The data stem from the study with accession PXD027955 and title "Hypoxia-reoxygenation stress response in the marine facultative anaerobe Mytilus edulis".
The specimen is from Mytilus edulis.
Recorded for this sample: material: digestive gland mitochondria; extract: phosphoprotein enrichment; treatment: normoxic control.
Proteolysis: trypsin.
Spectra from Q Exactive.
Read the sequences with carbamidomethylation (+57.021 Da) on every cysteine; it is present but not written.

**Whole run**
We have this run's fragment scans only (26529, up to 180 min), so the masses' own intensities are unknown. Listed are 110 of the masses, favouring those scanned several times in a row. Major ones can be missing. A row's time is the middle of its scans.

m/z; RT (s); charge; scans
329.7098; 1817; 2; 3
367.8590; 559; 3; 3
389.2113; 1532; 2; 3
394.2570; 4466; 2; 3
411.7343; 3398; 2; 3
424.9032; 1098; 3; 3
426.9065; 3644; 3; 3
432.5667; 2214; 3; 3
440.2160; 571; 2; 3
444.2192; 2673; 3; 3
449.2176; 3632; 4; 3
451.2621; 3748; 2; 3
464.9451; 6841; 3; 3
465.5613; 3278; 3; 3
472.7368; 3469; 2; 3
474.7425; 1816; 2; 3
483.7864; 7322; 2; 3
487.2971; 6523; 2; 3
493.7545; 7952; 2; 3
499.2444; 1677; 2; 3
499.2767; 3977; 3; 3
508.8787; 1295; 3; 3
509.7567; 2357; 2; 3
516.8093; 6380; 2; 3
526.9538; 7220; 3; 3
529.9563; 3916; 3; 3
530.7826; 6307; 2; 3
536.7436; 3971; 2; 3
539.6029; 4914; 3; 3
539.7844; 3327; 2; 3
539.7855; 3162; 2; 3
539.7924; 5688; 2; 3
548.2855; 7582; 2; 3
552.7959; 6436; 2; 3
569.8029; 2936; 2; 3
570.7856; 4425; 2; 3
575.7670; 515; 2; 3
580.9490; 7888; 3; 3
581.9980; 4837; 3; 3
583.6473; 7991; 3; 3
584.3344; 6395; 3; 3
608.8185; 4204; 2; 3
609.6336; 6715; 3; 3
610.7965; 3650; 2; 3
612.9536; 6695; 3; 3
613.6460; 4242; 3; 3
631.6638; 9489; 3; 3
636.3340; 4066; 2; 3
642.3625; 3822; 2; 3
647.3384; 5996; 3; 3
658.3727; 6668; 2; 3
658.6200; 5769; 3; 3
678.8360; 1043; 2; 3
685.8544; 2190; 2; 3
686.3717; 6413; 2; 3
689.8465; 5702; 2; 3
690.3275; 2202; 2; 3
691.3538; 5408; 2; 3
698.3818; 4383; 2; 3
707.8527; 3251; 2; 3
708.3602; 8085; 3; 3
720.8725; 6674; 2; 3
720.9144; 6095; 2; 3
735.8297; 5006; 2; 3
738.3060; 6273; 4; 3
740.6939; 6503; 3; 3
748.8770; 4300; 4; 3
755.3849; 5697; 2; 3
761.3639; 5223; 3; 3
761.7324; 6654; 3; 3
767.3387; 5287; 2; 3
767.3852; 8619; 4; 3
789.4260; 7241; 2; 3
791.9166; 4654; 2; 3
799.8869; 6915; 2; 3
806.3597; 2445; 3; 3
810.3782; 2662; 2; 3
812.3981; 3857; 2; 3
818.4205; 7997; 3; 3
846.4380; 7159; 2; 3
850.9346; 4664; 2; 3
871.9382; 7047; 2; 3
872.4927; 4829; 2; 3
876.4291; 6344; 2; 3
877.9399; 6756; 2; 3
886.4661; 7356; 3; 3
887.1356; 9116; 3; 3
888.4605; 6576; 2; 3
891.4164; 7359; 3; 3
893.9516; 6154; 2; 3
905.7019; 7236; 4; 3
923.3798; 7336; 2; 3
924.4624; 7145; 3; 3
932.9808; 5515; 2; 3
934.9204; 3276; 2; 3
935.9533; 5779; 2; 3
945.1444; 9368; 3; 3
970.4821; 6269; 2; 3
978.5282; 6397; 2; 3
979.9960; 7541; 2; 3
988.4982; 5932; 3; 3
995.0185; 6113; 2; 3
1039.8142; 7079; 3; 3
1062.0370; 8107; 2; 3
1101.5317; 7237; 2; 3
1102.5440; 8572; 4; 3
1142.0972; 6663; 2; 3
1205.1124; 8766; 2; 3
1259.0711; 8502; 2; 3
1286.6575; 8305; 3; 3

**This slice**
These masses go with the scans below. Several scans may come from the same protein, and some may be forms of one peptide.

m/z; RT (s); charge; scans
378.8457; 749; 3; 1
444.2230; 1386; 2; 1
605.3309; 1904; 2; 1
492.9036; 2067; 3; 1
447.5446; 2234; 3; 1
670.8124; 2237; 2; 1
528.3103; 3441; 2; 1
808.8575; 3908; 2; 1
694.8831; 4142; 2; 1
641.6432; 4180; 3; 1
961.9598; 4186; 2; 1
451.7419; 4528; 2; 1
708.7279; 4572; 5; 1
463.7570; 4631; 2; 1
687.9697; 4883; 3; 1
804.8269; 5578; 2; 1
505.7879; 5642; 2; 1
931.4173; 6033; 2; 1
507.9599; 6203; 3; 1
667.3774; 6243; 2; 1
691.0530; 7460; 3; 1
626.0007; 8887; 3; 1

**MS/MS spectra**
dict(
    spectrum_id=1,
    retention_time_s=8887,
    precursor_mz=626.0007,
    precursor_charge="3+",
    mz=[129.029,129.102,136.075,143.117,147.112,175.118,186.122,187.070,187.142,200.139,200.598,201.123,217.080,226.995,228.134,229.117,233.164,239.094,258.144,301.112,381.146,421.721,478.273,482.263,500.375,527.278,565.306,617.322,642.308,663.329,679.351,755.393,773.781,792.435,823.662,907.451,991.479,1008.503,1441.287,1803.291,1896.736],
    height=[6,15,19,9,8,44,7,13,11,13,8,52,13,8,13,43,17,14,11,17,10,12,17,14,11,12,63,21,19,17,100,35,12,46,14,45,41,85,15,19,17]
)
Best candidate: LDLGENLLTDLNSGVFR
How sure: 0.99
Next best: none in contention
Source protein: CPN2 (MEDL_22407, A0A8S3RJI7)
Assigned peaks: 679.351 (y6), 1008.503 (y9), 565.306 (y5), 201.123 (a2), 792.435 (y7), 907.451 (y8), 175.118 (y1), 229.117 (b2), 991.479 (y9-NH3), 755.393 (b7), 642.308 (b6), 301.112 (internal GEN), 478.273 (y4), 228.134 (internal NL), 217.080 (internal TD), 200.139 (internal NL-CO), 187.070 (internal GE)

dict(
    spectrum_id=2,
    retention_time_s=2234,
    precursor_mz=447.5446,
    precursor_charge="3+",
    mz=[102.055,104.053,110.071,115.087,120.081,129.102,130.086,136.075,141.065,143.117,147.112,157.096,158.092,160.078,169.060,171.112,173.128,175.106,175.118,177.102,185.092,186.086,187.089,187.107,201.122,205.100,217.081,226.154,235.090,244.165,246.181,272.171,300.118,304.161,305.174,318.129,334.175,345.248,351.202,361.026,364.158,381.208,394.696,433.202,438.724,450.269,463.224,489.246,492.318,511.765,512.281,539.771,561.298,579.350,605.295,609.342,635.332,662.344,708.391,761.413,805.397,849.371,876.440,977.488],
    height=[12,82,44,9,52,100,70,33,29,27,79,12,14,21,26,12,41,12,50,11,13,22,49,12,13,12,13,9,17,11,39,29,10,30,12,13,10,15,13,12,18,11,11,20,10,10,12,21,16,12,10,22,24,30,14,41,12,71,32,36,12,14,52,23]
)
Best candidate: MMTTDVTKEER
How sure: 0.99
Next best: none in contention
Source protein: RHBDL1_2_3 (MEDL_54629, A0A8S3U9E9)
Assigned peaks: 104.053 (Imm-M), 662.344 (y5), 876.440 (y7), 175.118 (y1), 761.413 (y6), 304.161 (y2), 561.298 (y4), 977.488 (y8), 539.771 (y9++), 489.246 (y8++), 433.202 (y3), 235.090 (a2), 605.295 (y10++), 158.092 (y1-NH3), 318.129 (internal TTD), 102.055 (Imm-E), 381.208 (y6++), 438.724 (y7++), 300.118 (internal TTD-H2O)

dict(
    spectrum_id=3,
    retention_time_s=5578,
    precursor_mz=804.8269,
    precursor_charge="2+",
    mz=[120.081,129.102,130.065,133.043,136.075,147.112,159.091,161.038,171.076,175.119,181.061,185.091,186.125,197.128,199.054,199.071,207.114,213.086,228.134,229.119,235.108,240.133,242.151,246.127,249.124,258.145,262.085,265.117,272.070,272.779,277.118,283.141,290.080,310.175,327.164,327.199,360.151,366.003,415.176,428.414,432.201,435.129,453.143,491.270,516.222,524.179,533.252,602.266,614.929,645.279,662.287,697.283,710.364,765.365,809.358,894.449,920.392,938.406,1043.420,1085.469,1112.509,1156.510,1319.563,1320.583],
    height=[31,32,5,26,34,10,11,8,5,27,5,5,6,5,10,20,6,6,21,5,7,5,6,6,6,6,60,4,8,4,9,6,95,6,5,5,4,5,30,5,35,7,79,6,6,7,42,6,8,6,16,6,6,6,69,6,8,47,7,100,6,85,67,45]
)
Best candidate: CEYAFEFETPCR
How sure: 0.99
Next best: none in contention
Source protein: Glucosidase 2 subunit beta (MEDL_37522, A0A8S3SXE6)
Assigned peaks: 1085.469 (y8), 290.080 (b2), 1156.510 (y9), 453.143 (b3), 809.358 (y6), 1319.563 (y10), 262.085 (a2), 938.406 (y7), 533.252 (y4), 432.201 (y3), 136.075 (Imm-Y), 120.081 (Imm-F), 415.176 (y3-NH3), 175.119 (y1), 133.043 (a1), 662.287 (y5), 277.118 (internal FE), 272.070 (b2-H2O), 920.392 (y7-H2O), 524.179 (b4), 435.129 (b3-H2O), 235.108 (internal YA), 249.124 (internal FE-CO), 207.114 (internal YA-CO), 516.222 (y4-NH3)

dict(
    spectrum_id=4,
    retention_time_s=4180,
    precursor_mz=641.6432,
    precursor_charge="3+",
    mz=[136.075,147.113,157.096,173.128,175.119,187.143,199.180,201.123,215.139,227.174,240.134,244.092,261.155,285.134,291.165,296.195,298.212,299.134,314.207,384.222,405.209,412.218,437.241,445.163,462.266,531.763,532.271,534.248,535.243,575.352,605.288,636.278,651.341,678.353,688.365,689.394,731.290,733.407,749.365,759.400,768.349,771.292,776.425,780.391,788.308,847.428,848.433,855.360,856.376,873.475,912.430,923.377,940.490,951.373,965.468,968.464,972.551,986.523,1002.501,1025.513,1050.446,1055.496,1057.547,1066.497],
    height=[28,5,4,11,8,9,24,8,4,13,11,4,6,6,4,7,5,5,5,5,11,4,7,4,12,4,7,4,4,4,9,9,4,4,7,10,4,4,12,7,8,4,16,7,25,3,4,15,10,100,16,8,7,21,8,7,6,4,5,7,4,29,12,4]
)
Best candidate: FHCTNAGYVPSNILSSR
How sure: 0.99
Next best: none in contention
Source protein: Glucosidase 2 subunit beta (MEDL_37522, A0A8S3SXE6)
Assigned peaks: 873.475 (y8), 136.075 (Imm-Y), 788.308 (b7), 199.180 (internal IL-CO), 951.373 (b8), 776.425 (y7), 227.174 (internal IL), 462.266 (y4), 173.128 (internal LS-CO), 689.394 (y6), 175.119 (y1), 923.377 (a8), 201.123 (internal LS), 437.241 (y8++), 296.195 (internal ILS-H2O), 759.400 (y7-NH3), 972.551 (y9), 285.134 (b2), 299.134 (internal PSN), 314.207 (internal ILS), 731.290 (b6), 1050.446 (b9), 575.352 (y5), 445.163 (b3), 412.218 (internal PSNI), 771.292 (b7-NH3)

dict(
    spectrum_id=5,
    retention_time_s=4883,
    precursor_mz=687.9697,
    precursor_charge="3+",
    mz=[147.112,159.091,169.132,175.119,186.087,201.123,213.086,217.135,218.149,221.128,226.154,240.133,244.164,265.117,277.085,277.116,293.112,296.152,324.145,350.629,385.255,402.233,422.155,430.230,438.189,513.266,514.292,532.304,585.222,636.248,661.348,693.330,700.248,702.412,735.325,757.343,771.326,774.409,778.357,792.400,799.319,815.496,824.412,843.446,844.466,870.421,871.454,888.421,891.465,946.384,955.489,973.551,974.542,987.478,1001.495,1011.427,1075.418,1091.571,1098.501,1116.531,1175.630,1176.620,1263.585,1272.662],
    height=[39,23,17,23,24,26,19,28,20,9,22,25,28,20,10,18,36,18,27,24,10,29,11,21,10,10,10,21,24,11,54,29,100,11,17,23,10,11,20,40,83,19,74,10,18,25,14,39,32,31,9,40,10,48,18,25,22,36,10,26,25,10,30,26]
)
Best candidate: HWNM[Oxidation]DVFEYYEEQKK
How sure: 0.99
Next best: none in contention
Source protein: Small ribosomal subunit protein bS16m (MEDL_42595, A0A8S3TDY9)
Assigned peaks: 700.248 (b5), 799.319 (b6), 824.412 (y6), 661.348 (y5), 987.478 (y7), 147.112 (y1), 293.112 (b4++), 946.384 (b7), 1263.585 (y9), 324.145 (b2), 1116.531 (y8), 1011.427 (b8-CH4SO), 585.222 (b4), 350.629 (b5++), 159.091 (Imm-W), 1075.418 (b8), 532.304 (y4), 296.152 (a2), 277.116 (internal FE), 636.248 (b5-CH4SO), 422.155 (internal YEE), 438.189 (b3), 771.326 (a6), 514.292 (y4-H2O), 1098.501 (y8-H2O), 385.255 (y3-H2O)

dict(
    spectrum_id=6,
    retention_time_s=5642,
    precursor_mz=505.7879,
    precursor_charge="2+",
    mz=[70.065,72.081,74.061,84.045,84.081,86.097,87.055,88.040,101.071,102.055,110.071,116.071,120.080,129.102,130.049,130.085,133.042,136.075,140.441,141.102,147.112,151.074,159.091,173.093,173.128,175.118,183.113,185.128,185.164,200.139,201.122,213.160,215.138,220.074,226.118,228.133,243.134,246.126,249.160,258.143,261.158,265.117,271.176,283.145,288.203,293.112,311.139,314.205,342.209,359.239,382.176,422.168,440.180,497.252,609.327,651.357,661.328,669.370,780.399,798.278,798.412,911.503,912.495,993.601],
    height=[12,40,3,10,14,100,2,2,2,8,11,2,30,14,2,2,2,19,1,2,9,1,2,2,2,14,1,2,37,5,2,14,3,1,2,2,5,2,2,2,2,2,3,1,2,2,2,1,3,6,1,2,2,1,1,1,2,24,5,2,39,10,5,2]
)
Best candidate: VLEYFAIR
How sure: 0.99
Next best: none in contention
Source protein: Lon protease homolog 2, peroxisomal (MEDL_45460, A0A8S3TQY6)
Assigned peaks: 86.097 (Imm-L/I), 72.081 (Imm-V), 798.412 (y6), 185.164 (a2), 120.080 (Imm-F), 669.370 (y5), 136.075 (Imm-Y), 213.160 (b2), 175.118 (y1), 84.045 (Imm-E-H2O), 911.503 (y7), 102.055 (Imm-E), 359.239 (y3), 780.399 (y6-H2O), 243.134 (internal LE), 215.138 (internal LE-CO), 271.176 (y2-NH3), 185.128 (internal AI), 293.112 (internal EY), 265.117 (internal EY-CO), 422.168 (internal EYF-H2O), 311.139 (internal YF), 288.203 (y2), 440.180 (internal EYF), 283.145 (internal YF-CO), 382.176 (internal YFA), 314.205 (a3)

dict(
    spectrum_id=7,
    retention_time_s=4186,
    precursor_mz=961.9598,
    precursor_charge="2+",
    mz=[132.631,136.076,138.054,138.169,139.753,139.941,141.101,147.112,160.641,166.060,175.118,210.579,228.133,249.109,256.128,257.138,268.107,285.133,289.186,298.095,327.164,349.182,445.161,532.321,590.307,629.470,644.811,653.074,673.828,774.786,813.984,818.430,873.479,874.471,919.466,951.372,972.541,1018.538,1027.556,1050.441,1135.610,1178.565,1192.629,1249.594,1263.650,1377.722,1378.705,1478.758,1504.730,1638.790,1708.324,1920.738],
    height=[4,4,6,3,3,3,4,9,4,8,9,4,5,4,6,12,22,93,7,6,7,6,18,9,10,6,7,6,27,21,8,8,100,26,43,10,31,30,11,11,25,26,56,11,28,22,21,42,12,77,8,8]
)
The same neutral mass as scan 4, at another charge and at about the same time. Shared peaks include scan 4's b2, b3, b8, b9, y1, y8 and y9.
Best candidate: FHCTNAGYVPSNILSSR
How sure: 0.99
Next best: none in contention
Source protein: Glucosidase 2 subunit beta (MEDL_37522, A0A8S3SXE6)
Assigned peaks: 873.479 (y8), 285.133 (b2), 1638.790 (y15), 1192.629 (y11), 1478.758 (y14), 972.541 (y9), 1263.650 (y12), 1135.610 (y10), 1377.722 (y13), 445.161 (b3), 257.138 (a2), 1050.441 (b9), 951.372 (b8), 175.118 (y1), 298.095 (internal HC), 349.182 (y3), 228.133 (internal NI), 136.076 (Imm-Y)

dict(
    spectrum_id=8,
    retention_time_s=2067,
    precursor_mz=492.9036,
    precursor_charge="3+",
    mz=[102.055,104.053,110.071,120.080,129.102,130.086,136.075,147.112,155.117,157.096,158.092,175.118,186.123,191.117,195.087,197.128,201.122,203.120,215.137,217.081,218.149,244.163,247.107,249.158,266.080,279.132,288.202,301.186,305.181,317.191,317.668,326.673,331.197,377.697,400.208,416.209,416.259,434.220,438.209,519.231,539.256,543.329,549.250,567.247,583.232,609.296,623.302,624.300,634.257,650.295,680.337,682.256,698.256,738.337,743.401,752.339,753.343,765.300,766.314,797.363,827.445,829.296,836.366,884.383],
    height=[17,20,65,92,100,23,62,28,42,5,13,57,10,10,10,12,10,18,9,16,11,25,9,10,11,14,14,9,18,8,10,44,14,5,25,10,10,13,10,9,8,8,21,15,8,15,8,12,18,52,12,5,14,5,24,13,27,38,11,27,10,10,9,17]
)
Best candidate: HGKDELFTDESAK
How sure: 0.99
Next best: none in contention
Source protein: CPT2 (MEDL_45356, A0A8S3TUW5)
Assigned peaks: 129.102 (y1-H2O), 120.080 (Imm-F), 110.071 (Imm-H), 650.295 (y6), 147.112 (y1), 797.363 (y7), 130.086 (y1-NH3), 549.250 (y5), 305.181 (y3), 102.055 (Imm-E), 567.247 (b5), 434.220 (y4), 680.337 (b6), 218.149 (y2), 438.209 (b4), 201.122 (y2-NH3), 416.209 (y4-H2O), 195.087 (b2), 539.256 (a5)

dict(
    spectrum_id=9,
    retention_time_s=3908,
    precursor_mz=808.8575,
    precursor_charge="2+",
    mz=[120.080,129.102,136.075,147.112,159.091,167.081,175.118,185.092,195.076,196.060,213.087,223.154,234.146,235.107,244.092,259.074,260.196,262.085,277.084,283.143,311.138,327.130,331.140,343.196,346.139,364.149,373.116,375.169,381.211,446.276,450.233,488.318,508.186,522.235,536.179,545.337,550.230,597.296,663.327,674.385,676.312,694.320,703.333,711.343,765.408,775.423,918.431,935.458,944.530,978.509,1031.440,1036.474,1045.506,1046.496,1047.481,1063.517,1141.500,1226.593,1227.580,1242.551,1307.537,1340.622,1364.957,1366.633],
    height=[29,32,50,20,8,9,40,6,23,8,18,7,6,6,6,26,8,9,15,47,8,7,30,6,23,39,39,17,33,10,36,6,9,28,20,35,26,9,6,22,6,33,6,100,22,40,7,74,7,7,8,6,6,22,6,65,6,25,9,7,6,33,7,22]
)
Best candidate: EM[Oxidation]NYQCTEGSLLR
How sure: 0.99
Next best: none in contention
Source protein: RHBDL1_2_3 (MEDL_54629, A0A8S3U9E9)
Assigned peaks: 935.458 (y8), 1063.517 (y9), 136.075 (Imm-Y), 775.423 (y7), 175.118 (y1), 373.116 (b3-H2O), 545.337 (y5), 1340.622 (y11), 259.074 (b2-H2O), 674.385 (y6), 1046.496 (y9-NH3), 536.179 (b4-H2O), 213.087 (b2-CH4SO), 277.084 (b2), 262.085 (internal M[Oxidation]N), 327.130 (b3-CH4SO), 918.431 (y8-NH3), 488.318 (y4), 1045.506 (y9-H2O)

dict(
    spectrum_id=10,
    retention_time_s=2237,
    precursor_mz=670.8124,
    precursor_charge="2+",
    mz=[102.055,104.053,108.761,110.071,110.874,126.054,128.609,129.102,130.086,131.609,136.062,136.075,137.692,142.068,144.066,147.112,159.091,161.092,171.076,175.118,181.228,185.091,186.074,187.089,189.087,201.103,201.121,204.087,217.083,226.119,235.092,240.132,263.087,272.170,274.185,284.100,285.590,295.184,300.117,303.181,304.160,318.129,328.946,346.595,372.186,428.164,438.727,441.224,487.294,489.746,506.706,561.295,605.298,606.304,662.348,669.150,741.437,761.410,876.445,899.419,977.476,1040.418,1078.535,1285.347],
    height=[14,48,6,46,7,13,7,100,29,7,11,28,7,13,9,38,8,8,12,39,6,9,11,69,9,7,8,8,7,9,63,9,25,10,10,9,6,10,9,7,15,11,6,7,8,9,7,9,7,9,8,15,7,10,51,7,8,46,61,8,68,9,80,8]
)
Same neutral mass as scan 2, at another charge and at about the same time. The peaks in common include that scan's y2, y4, y5, y6, y7, y7++, y8 and y10++.
Best candidate: MMTTDVTKEER
How sure: 0.99
Next best: none in contention
Source protein: RHBDL1_2_3 (MEDL_54629, A0A8S3U9E9)
Assigned peaks: 1078.535 (y9), 977.476 (y8), 235.092 (a2), 876.445 (y7), 662.348 (y5), 104.053 (Imm-M), 761.410 (y6), 175.118 (y1), 263.087 (b2), 561.295 (y4), 304.160 (y2), 102.055 (Imm-E), 318.129 (internal TTD), 189.087 (internal TD-CO), 300.117 (internal TTD-H2O), 201.121 (internal VT), 605.298 (y10++), 438.727 (y7++), 217.083 (internal TD)

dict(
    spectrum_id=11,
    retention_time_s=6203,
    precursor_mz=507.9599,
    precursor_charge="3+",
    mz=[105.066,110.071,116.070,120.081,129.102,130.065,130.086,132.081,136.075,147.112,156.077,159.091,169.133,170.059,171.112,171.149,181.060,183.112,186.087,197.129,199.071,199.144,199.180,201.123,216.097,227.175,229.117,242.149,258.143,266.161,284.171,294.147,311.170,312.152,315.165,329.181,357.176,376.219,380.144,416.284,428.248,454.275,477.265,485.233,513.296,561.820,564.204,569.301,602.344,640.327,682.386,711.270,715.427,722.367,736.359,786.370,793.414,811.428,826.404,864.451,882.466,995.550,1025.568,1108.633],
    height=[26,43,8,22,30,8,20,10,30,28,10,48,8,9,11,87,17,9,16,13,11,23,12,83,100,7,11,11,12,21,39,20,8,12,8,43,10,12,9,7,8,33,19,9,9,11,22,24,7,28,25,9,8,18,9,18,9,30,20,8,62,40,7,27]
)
Best candidate: VVSQLLAELDGLHK
How sure: 0.99
Next best: none in contention
Source protein: PEX6 (MEDL_406, A0A8S3PT99)
Assigned peaks: 171.149 (a2), 882.466 (y8), 329.181 (internal SQL), 110.071 (Imm-H), 995.550 (y9), 284.171 (y2), 454.275 (y4), 811.428 (y7), 129.102 (y1-H2O), 147.112 (y1), 1108.633 (y10), 682.386 (y6), 569.301 (y5), 199.144 (b2), 266.161 (y2-H2O), 130.086 (y1-NH3), 793.414 (y7-H2O), 315.165 (internal VSQ), 311.170 (internal SQL-H2O), 864.451 (y8-H2O), 428.248 (internal VSQL)

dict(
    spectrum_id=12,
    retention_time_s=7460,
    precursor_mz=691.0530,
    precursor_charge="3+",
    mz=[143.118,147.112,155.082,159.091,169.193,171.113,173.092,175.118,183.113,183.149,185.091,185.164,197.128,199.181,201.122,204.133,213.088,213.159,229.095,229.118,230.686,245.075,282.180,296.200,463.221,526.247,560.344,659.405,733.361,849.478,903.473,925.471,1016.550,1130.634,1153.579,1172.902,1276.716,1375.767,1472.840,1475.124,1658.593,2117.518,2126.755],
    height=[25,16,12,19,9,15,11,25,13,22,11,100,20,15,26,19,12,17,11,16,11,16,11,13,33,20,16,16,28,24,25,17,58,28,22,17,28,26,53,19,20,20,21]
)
Best candidate: LVGTNNPVFLLDEVDKLGK
How sure: 0.99
Next best: none in contention
Source protein: Lon protease homolog 2, peroxisomal (MEDL_45460, A0A8S3TQY6)
Assigned peaks: 185.164 (a2), 1016.550 (y9), 1472.840 (y13), 1276.716 (y11), 201.122 (internal LD-CO), 1375.767 (y12), 903.473 (y8), 143.118 (internal LG-CO), 197.128 (internal PV), 204.133 (y2), 213.159 (b2), 925.471 (b9-NH3), 560.344 (y5), 245.075 (internal DE), 659.405 (y6), 229.118 (internal LD), 147.112 (y1), 171.113 (internal LG)

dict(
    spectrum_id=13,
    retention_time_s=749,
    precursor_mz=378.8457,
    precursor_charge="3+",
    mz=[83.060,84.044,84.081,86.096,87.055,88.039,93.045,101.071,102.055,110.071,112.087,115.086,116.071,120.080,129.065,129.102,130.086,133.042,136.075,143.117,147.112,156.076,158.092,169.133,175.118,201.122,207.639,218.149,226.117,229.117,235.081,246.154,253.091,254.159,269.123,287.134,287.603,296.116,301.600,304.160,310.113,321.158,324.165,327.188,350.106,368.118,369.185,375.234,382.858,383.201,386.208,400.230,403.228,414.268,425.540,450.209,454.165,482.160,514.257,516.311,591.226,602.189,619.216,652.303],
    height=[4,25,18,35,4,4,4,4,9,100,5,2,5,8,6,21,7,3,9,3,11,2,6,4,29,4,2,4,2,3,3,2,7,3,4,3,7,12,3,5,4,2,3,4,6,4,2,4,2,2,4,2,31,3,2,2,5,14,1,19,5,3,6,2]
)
Best candidate: HDDNHIVER
How sure: 0.99
Next best: none in contention
Source protein: Protein SSUH2 homolog (MEDL_7578, A0A8S3QBH7)
Assigned peaks: 110.071 (Imm-H), 86.096 (Imm-L/I), 403.228 (y3), 175.118 (y1), 84.044 (Imm-E-H2O), 516.311 (y4), 482.160 (b4), 102.055 (Imm-E), 253.091 (b2), 158.092 (y1-NH3), 350.106 (b3-H2O), 619.216 (b5), 454.165 (a4), 112.087 (Imm-R-NH3), 591.226 (a5), 304.160 (y2), 201.122 (internal VE-CO), 88.039 (Imm-D), 310.113 (b5++), 327.188 (y5++), 87.055 (Imm-N), 368.118 (b3), 287.134 (y2-NH3), 235.081 (b2-H2O), 602.189 (b5-NH3), 301.600 (b5-NH3++), 229.117 (internal VE)

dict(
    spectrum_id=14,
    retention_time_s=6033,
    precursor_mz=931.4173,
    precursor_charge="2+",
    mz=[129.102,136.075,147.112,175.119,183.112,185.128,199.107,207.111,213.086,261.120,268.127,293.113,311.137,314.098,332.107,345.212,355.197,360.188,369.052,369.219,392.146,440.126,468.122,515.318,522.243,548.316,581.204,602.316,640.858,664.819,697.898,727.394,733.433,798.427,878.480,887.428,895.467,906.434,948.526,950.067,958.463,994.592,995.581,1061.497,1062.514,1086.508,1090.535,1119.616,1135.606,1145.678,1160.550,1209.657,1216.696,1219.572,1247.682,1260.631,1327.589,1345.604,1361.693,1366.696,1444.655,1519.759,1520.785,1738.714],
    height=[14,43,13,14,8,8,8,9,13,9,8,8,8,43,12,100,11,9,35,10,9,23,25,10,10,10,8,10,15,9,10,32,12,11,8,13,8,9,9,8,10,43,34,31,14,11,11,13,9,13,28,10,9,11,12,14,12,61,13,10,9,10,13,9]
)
Best candidate: DSEYFEYEAPDGIPTK picked at isotope +1
How sure: 0.99
Next best: none in contention
Source protein: TXNDC10 (MEDL_34373, A0A8S3SI76)
Assigned peaks: 345.212 (y3), 314.098 (b3-H2O), 136.075 (Imm-Y), 727.394 (y7), 129.102 (y1-H2O), 147.112 (y1), 332.107 (b3), 1090.535 (y10), 798.427 (y8), 1219.572 (y11), 515.318 (y5)

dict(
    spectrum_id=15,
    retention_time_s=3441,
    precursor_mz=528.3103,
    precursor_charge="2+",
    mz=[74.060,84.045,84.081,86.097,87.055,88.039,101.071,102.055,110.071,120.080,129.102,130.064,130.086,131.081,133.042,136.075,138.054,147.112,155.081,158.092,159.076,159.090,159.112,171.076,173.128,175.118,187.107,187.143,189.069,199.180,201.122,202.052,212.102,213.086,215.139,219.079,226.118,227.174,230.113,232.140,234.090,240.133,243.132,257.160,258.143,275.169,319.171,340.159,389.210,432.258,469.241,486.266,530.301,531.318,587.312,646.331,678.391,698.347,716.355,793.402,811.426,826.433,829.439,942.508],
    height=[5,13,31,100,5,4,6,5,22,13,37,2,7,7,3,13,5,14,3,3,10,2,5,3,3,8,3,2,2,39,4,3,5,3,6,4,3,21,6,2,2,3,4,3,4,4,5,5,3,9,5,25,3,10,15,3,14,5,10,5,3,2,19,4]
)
Best candidate: LLLETPNQK
How sure: 0.99
Next best: none in contention
Source protein: KIF4 (MEDL_65382, A0A8S3V8A4)
Assigned peaks: 86.097 (Imm-L/I), 199.180 (a2), 129.102 (y1-H2O), 84.081 (Imm-K-NH3), 486.266 (y4), 227.174 (b2), 829.439 (y7), 587.312 (y5), 147.112 (y1), 84.045 (Imm-E-H2O), 716.355 (y6), 130.086 (y1-NH3), 215.139 (internal LE-CO), 101.071 (Imm-Q), 87.055 (Imm-N), 469.241 (y4-NH3), 698.347 (y6-H2O), 102.055 (Imm-E), 340.159 (internal PNQ), 74.060 (Imm-T), 212.102 (internal PN), 258.143 (y2-NH3), 243.132 (internal LE), 275.169 (y2), 389.210 (y3), 811.426 (y7-H2O), 257.160 (y2-H2O)

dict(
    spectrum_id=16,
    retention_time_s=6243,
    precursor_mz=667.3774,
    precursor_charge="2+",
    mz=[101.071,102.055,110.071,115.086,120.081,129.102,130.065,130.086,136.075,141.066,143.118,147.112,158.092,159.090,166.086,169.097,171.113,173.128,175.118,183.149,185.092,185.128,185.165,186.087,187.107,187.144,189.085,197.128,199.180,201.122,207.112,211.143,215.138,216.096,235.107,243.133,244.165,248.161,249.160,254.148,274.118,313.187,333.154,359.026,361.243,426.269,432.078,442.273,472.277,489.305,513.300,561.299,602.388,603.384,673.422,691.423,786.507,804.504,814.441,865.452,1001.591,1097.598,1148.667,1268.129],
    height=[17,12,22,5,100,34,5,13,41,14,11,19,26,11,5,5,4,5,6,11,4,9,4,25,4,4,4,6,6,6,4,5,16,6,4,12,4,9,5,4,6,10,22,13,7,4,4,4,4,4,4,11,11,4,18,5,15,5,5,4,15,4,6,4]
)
Best candidate: NAFSQIALQLTK
How sure: 0.99
Next best: none in contention
Source protein: CPN2 (MEDL_22407, A0A8S3RJI7)
Assigned peaks: 120.081 (Imm-F), 129.102 (y1-H2O), 158.092 (a2), 186.087 (b2), 333.154 (b3), 147.112 (y1), 673.422 (y6), 101.071 (Imm-Q), 215.138 (internal LT), 1001.591 (y9), 786.507 (y7), 130.086 (y1-NH3), 602.388 (y5), 313.187 (internal QIA), 185.128 (internal IA), 248.161 (y2), 361.243 (y3), 216.096 (internal SQ), 197.128 (internal LT-H2O), 1148.667 (y10), 426.269 (internal QIAL), 207.112 (internal FS-CO), 472.277 (y4-NH3), 489.305 (y4), 235.107 (internal FS), 187.144 (internal LT-CO)

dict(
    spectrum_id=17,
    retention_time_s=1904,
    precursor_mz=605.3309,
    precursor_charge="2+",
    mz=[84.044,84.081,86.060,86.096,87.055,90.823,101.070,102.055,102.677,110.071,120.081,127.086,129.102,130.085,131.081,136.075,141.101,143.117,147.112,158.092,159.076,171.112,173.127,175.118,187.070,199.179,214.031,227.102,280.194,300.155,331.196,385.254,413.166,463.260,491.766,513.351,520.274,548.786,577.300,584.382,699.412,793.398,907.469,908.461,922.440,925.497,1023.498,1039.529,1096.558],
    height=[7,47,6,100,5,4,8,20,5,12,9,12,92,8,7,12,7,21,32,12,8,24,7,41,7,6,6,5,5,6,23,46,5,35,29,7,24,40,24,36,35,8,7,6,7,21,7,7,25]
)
Best candidate: LGGGPEDAKPIR
How sure: 0.99
Next best: none in contention
Source protein: non-specific serine/threonine protein kinase (MEDL_7452, A0A8S3QA46)
Assigned peaks: 86.096 (Imm-L/I), 84.081 (Imm-K-NH3), 385.254 (y3), 175.118 (y1), 548.786 (y11++), 584.382 (y5), 463.260 (y8++), 699.412 (y6), 491.766 (y9++), 1096.558 (y11), 520.274 (y10++), 171.112 (b2), 143.117 (a2), 925.497 (y8), 102.055 (Imm-E), 158.092 (y1-NH3), 159.076 (internal DA-CO), 187.070 (internal DA), 84.044 (Imm-E-H2O), 1039.529 (y10), 922.440 (b10), 513.351 (y4), 908.461 (y8-NH3), 413.166 (internal PEDA), 227.102 (internal PE)

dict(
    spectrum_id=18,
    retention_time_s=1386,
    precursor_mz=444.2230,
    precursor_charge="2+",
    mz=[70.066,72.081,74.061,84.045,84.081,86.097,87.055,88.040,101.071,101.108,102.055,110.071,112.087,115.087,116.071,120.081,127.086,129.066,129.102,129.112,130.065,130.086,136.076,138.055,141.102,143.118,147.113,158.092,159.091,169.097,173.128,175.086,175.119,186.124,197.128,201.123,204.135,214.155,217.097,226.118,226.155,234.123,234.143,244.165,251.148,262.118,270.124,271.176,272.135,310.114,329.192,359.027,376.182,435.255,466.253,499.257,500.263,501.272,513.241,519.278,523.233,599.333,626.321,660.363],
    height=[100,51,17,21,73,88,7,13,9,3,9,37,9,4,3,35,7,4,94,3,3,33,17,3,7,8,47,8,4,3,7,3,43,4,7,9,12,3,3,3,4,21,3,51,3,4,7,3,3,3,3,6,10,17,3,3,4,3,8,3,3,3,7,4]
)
Best candidate: NFLHGDGK
How sure: 0.98
Next best: none in contention
Source protein: CPT2 (MEDL_45356, A0A8S3TUW5)
Assigned peaks: 129.102 (y1-H2O), 86.097 (Imm-L/I), 84.081 (Imm-K-NH3), 147.113 (y1), 110.071 (Imm-H), 120.081 (Imm-F), 130.086 (y1-NH3), 234.123 (a2), 88.040 (Imm-D), 204.135 (y2), 376.182 (y4), 513.241 (y5), 87.055 (a1), 626.321 (y6), 262.118 (b2), 186.124 (y2-H2O), 101.108 (Imm-K), 310.114 (internal HGD)

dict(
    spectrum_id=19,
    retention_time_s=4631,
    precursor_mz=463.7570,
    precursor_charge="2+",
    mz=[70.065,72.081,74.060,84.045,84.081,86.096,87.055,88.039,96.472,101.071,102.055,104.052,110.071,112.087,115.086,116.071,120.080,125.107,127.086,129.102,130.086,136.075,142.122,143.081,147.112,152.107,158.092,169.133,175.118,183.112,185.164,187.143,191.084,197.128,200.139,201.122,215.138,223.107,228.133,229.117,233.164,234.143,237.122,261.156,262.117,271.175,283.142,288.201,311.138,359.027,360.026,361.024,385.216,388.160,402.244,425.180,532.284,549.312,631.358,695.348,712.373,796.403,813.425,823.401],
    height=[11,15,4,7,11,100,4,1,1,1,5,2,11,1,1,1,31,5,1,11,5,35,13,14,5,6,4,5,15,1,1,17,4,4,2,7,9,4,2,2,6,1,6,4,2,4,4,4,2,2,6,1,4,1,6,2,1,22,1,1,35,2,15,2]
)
Best candidate: LTYFNLR
How sure: 0.99
Next best: none in contention
Source protein: HPGDS (MEDL_51915, A0A8S3UA15)
Assigned peaks: 86.096 (Imm-L/I), 136.075 (Imm-Y), 712.373 (y5), 120.080 (Imm-F), 549.312 (y4), 187.143 (a2), 813.425 (y6), 175.118 (y1), 215.138 (b2), 402.244 (y3), 158.092 (y1-NH3), 74.060 (Imm-T), 385.216 (y3-NH3), 283.142 (internal YF-CO), 197.128 (b2-H2O), 288.201 (y2), 271.175 (y2-NH3), 87.055 (Imm-N), 425.180 (internal YFN), 262.117 (internal FN), 200.139 (internal NL-CO), 228.133 (internal NL), 311.138 (internal YF), 796.403 (y6-NH3), 695.348 (y5-NH3), 112.087 (Imm-R-NH3), 532.284 (y4-NH3)

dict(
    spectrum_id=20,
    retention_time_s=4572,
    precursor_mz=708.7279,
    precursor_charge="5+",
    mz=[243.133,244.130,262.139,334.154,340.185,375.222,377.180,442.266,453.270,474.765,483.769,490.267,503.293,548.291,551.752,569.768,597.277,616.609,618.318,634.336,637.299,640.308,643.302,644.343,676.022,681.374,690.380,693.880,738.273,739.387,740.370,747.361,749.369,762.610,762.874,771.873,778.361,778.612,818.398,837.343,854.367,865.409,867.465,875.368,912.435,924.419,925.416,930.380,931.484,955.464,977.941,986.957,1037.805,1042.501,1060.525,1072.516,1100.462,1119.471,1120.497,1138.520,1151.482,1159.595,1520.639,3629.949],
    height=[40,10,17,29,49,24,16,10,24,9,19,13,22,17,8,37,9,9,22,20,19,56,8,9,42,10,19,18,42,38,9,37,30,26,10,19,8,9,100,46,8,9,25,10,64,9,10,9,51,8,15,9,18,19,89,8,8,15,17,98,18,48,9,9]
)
Best candidate: IEGEPELILDKPSEEKDEDSM[Oxidation]PEYDEETKK picked at isotope +1
How sure: 0.90
Next best: none in contention
Source protein: Glucosidase 2 subunit beta (MEDL_37522, A0A8S3SXE6)
Assigned peaks: 1138.520 (y9), 912.435 (y7), 340.185 (internal PEL), 243.133 (b2), 569.768 (y9++), 749.369 (y6), 453.270 (internal PELI), 634.336 (y5), 1151.482 (y19++), 1120.497 (y9-H2O), 924.419 (y23+++), 930.380 (y15++)

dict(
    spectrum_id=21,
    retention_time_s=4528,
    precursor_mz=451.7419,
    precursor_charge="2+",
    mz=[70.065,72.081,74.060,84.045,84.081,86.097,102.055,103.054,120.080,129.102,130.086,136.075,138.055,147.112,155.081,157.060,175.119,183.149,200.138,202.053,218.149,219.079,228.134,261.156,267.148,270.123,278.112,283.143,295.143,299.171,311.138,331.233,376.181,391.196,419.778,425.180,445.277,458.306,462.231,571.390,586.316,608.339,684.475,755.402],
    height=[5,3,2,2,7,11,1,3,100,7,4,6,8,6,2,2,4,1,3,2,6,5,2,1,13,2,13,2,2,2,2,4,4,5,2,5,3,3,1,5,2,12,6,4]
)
Best candidate: FFYNLAK
How sure: 0.99
Next best: none in contention
Source protein: Small ribosomal subunit protein bS16m (MEDL_42595, A0A8S3TDY9)
Assigned peaks: 120.080 (Imm-F), 267.148 (a2), 278.112 (internal YN), 608.339 (y5), 86.097 (Imm-L/I), 129.102 (y1-H2O), 84.081 (Imm-K-NH3), 136.075 (Imm-Y), 218.149 (y2), 147.112 (y1), 425.180 (internal FYN), 391.196 (internal YNL), 755.402 (y6), 130.086 (y1-NH3), 331.233 (y3), 445.277 (y4), 200.138 (y2-H2O), 283.143 (internal FY-CO), 311.138 (internal FY), 299.171 (internal NLA), 228.134 (internal NL), 295.143 (b2), 462.231 (internal YNLA)

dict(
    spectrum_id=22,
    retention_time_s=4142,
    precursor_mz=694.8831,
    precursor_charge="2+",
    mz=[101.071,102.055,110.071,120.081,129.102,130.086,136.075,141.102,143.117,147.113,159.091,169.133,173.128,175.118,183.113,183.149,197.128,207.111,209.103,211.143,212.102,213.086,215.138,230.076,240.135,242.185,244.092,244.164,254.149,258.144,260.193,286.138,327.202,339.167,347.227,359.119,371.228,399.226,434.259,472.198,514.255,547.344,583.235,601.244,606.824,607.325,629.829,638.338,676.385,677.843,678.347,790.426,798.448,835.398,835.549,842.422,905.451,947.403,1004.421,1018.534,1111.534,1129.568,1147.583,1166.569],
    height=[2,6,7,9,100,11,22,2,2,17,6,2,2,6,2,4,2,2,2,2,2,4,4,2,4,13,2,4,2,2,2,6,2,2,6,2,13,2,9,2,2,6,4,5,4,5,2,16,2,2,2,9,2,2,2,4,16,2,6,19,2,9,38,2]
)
Best candidate: LKELDNELSSIK
How sure: 0.99
Next best: none in contention
Source protein: Glucosidase 2 subunit beta (MEDL_37522, A0A8S3SXE6)
Assigned peaks: 129.102 (y1-H2O), 1147.583 (y10), 1018.534 (y9), 147.113 (y1), 905.451 (y8), 638.338 (y11++), 371.228 (b3), 242.185 (b2), 130.086 (y1-NH3), 434.259 (y4), 1129.568 (b10), 790.426 (y7), 102.055 (Imm-E), 347.227 (y3), 547.344 (y5), 842.422 (b7), 240.135 (internal KE-H2O), 629.829 (y11-NH3++), 244.092 (internal NE), 472.198 (internal ELDN), 230.076 (internal DN), 359.119 (internal DNE), 260.193 (y2), 258.144 (internal KE), 676.385 (y6)

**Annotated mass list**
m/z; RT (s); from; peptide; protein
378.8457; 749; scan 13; HDDNHIVER; Protein SSUH2 homolog (A0A8S3QBH7)
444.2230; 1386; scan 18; NFLHGDGK; CPT2 (A0A8S3TUW5)
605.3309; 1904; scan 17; LGGGPEDAKPIR; non-specific serine/threonine protein kinase (A0A8S3QA46)
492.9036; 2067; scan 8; HGKDELFTDESAK; CPT2 (A0A8S3TUW5)
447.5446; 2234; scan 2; MMTTDVTKEER; RHBDL1_2_3 (A0A8S3U9E9)
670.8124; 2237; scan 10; MMTTDVTKEER; RHBDL1_2_3 (A0A8S3U9E9)
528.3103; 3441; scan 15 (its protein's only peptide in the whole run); LLLETPNQK; KIF4 (A0A8S3V8A4) (rests on one peptide)
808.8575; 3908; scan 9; EM[Oxidation]NYQCTEGSLLR; RHBDL1_2_3 (A0A8S3U9E9)
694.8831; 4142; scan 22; LKELDNELSSIK; Glucosidase 2 subunit beta (A0A8S3SXE6)
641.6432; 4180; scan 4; FHCTNAGYVPSNILSSR; Glucosidase 2 subunit beta (A0A8S3SXE6)
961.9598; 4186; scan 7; FHCTNAGYVPSNILSSR; Glucosidase 2 subunit beta (A0A8S3SXE6)
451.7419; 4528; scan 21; FFYNLAK; Small ribosomal subunit protein bS16m (A0A8S3TDY9)
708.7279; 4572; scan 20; IEGEPELILDKPSEEKDEDSM[Oxidation]PEYDEETKK picked at isotope +1; Glucosidase 2 subunit beta (A0A8S3SXE6)
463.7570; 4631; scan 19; LTYFNLR; HPGDS (A0A8S3UA15)
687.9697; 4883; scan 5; HWNM[Oxidation]DVFEYYEEQKK; Small ribosomal subunit protein bS16m (A0A8S3TDY9)
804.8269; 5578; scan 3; CEYAFEFETPCR; Glucosidase 2 subunit beta (A0A8S3SXE6)
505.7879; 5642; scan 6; VLEYFAIR; Lon protease homolog 2, peroxisomal (A0A8S3TQY6)
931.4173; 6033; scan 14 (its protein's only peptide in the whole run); DSEYFEYEAPDGIPTK picked at isotope +1; TXNDC10 (A0A8S3SI76) (rests on one peptide)
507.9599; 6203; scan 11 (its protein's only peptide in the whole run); VVSQLLAELDGLHK; PEX6 (A0A8S3PT99) (rests on one peptide)
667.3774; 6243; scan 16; NAFSQIALQLTK; CPN2 (A0A8S3RJI7)
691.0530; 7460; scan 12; LVGTNNPVFLLDEVDKLGK; Lon protease homolog 2, peroxisomal (A0A8S3TQY6)
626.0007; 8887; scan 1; LDLGENLLTDLNSGVFR; CPN2 (A0A8S3RJI7)

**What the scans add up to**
- Scans 1 and 16: 2 peptides of CPN2 (MEDL_22407, A0A8S3RJI7). These scans cover residues 157-173 and 314-325 of its 598 residues.
- Scans 2, 9 and 10: 2 peptides of RHBDL1_2_3 (MEDL_54629, A0A8S3U9E9). These scans cover residues 265-275 and 445-457 of its 561 residues.
- Scans 3, 4, 7, 20 and 22: 4 peptides of Glucosidase 2 subunit beta (MEDL_37522, A0A8S3SXE6). These scans cover residues 84-100, 343-372, 391-402 and 507-518 of its 533 residues.
- Scans 5 and 21: 2 peptides of Small ribosomal subunit protein bS16m (MEDL_42595, A0A8S3TDY9). These scans cover residues 113-119 and 164-178 of its 908 residues.
- Scans 6 and 12: 2 peptides of Lon protease homolog 2, peroxisomal (MEDL_45460, A0A8S3TQY6). These scans cover residues 359-366 and 437-455 of its 854 residues.
- Scans 8 and 18: 2 peptides of CPT2 (MEDL_45356, A0A8S3TUW5). These scans cover residues 219-231 and 331-338 of its 649 residues.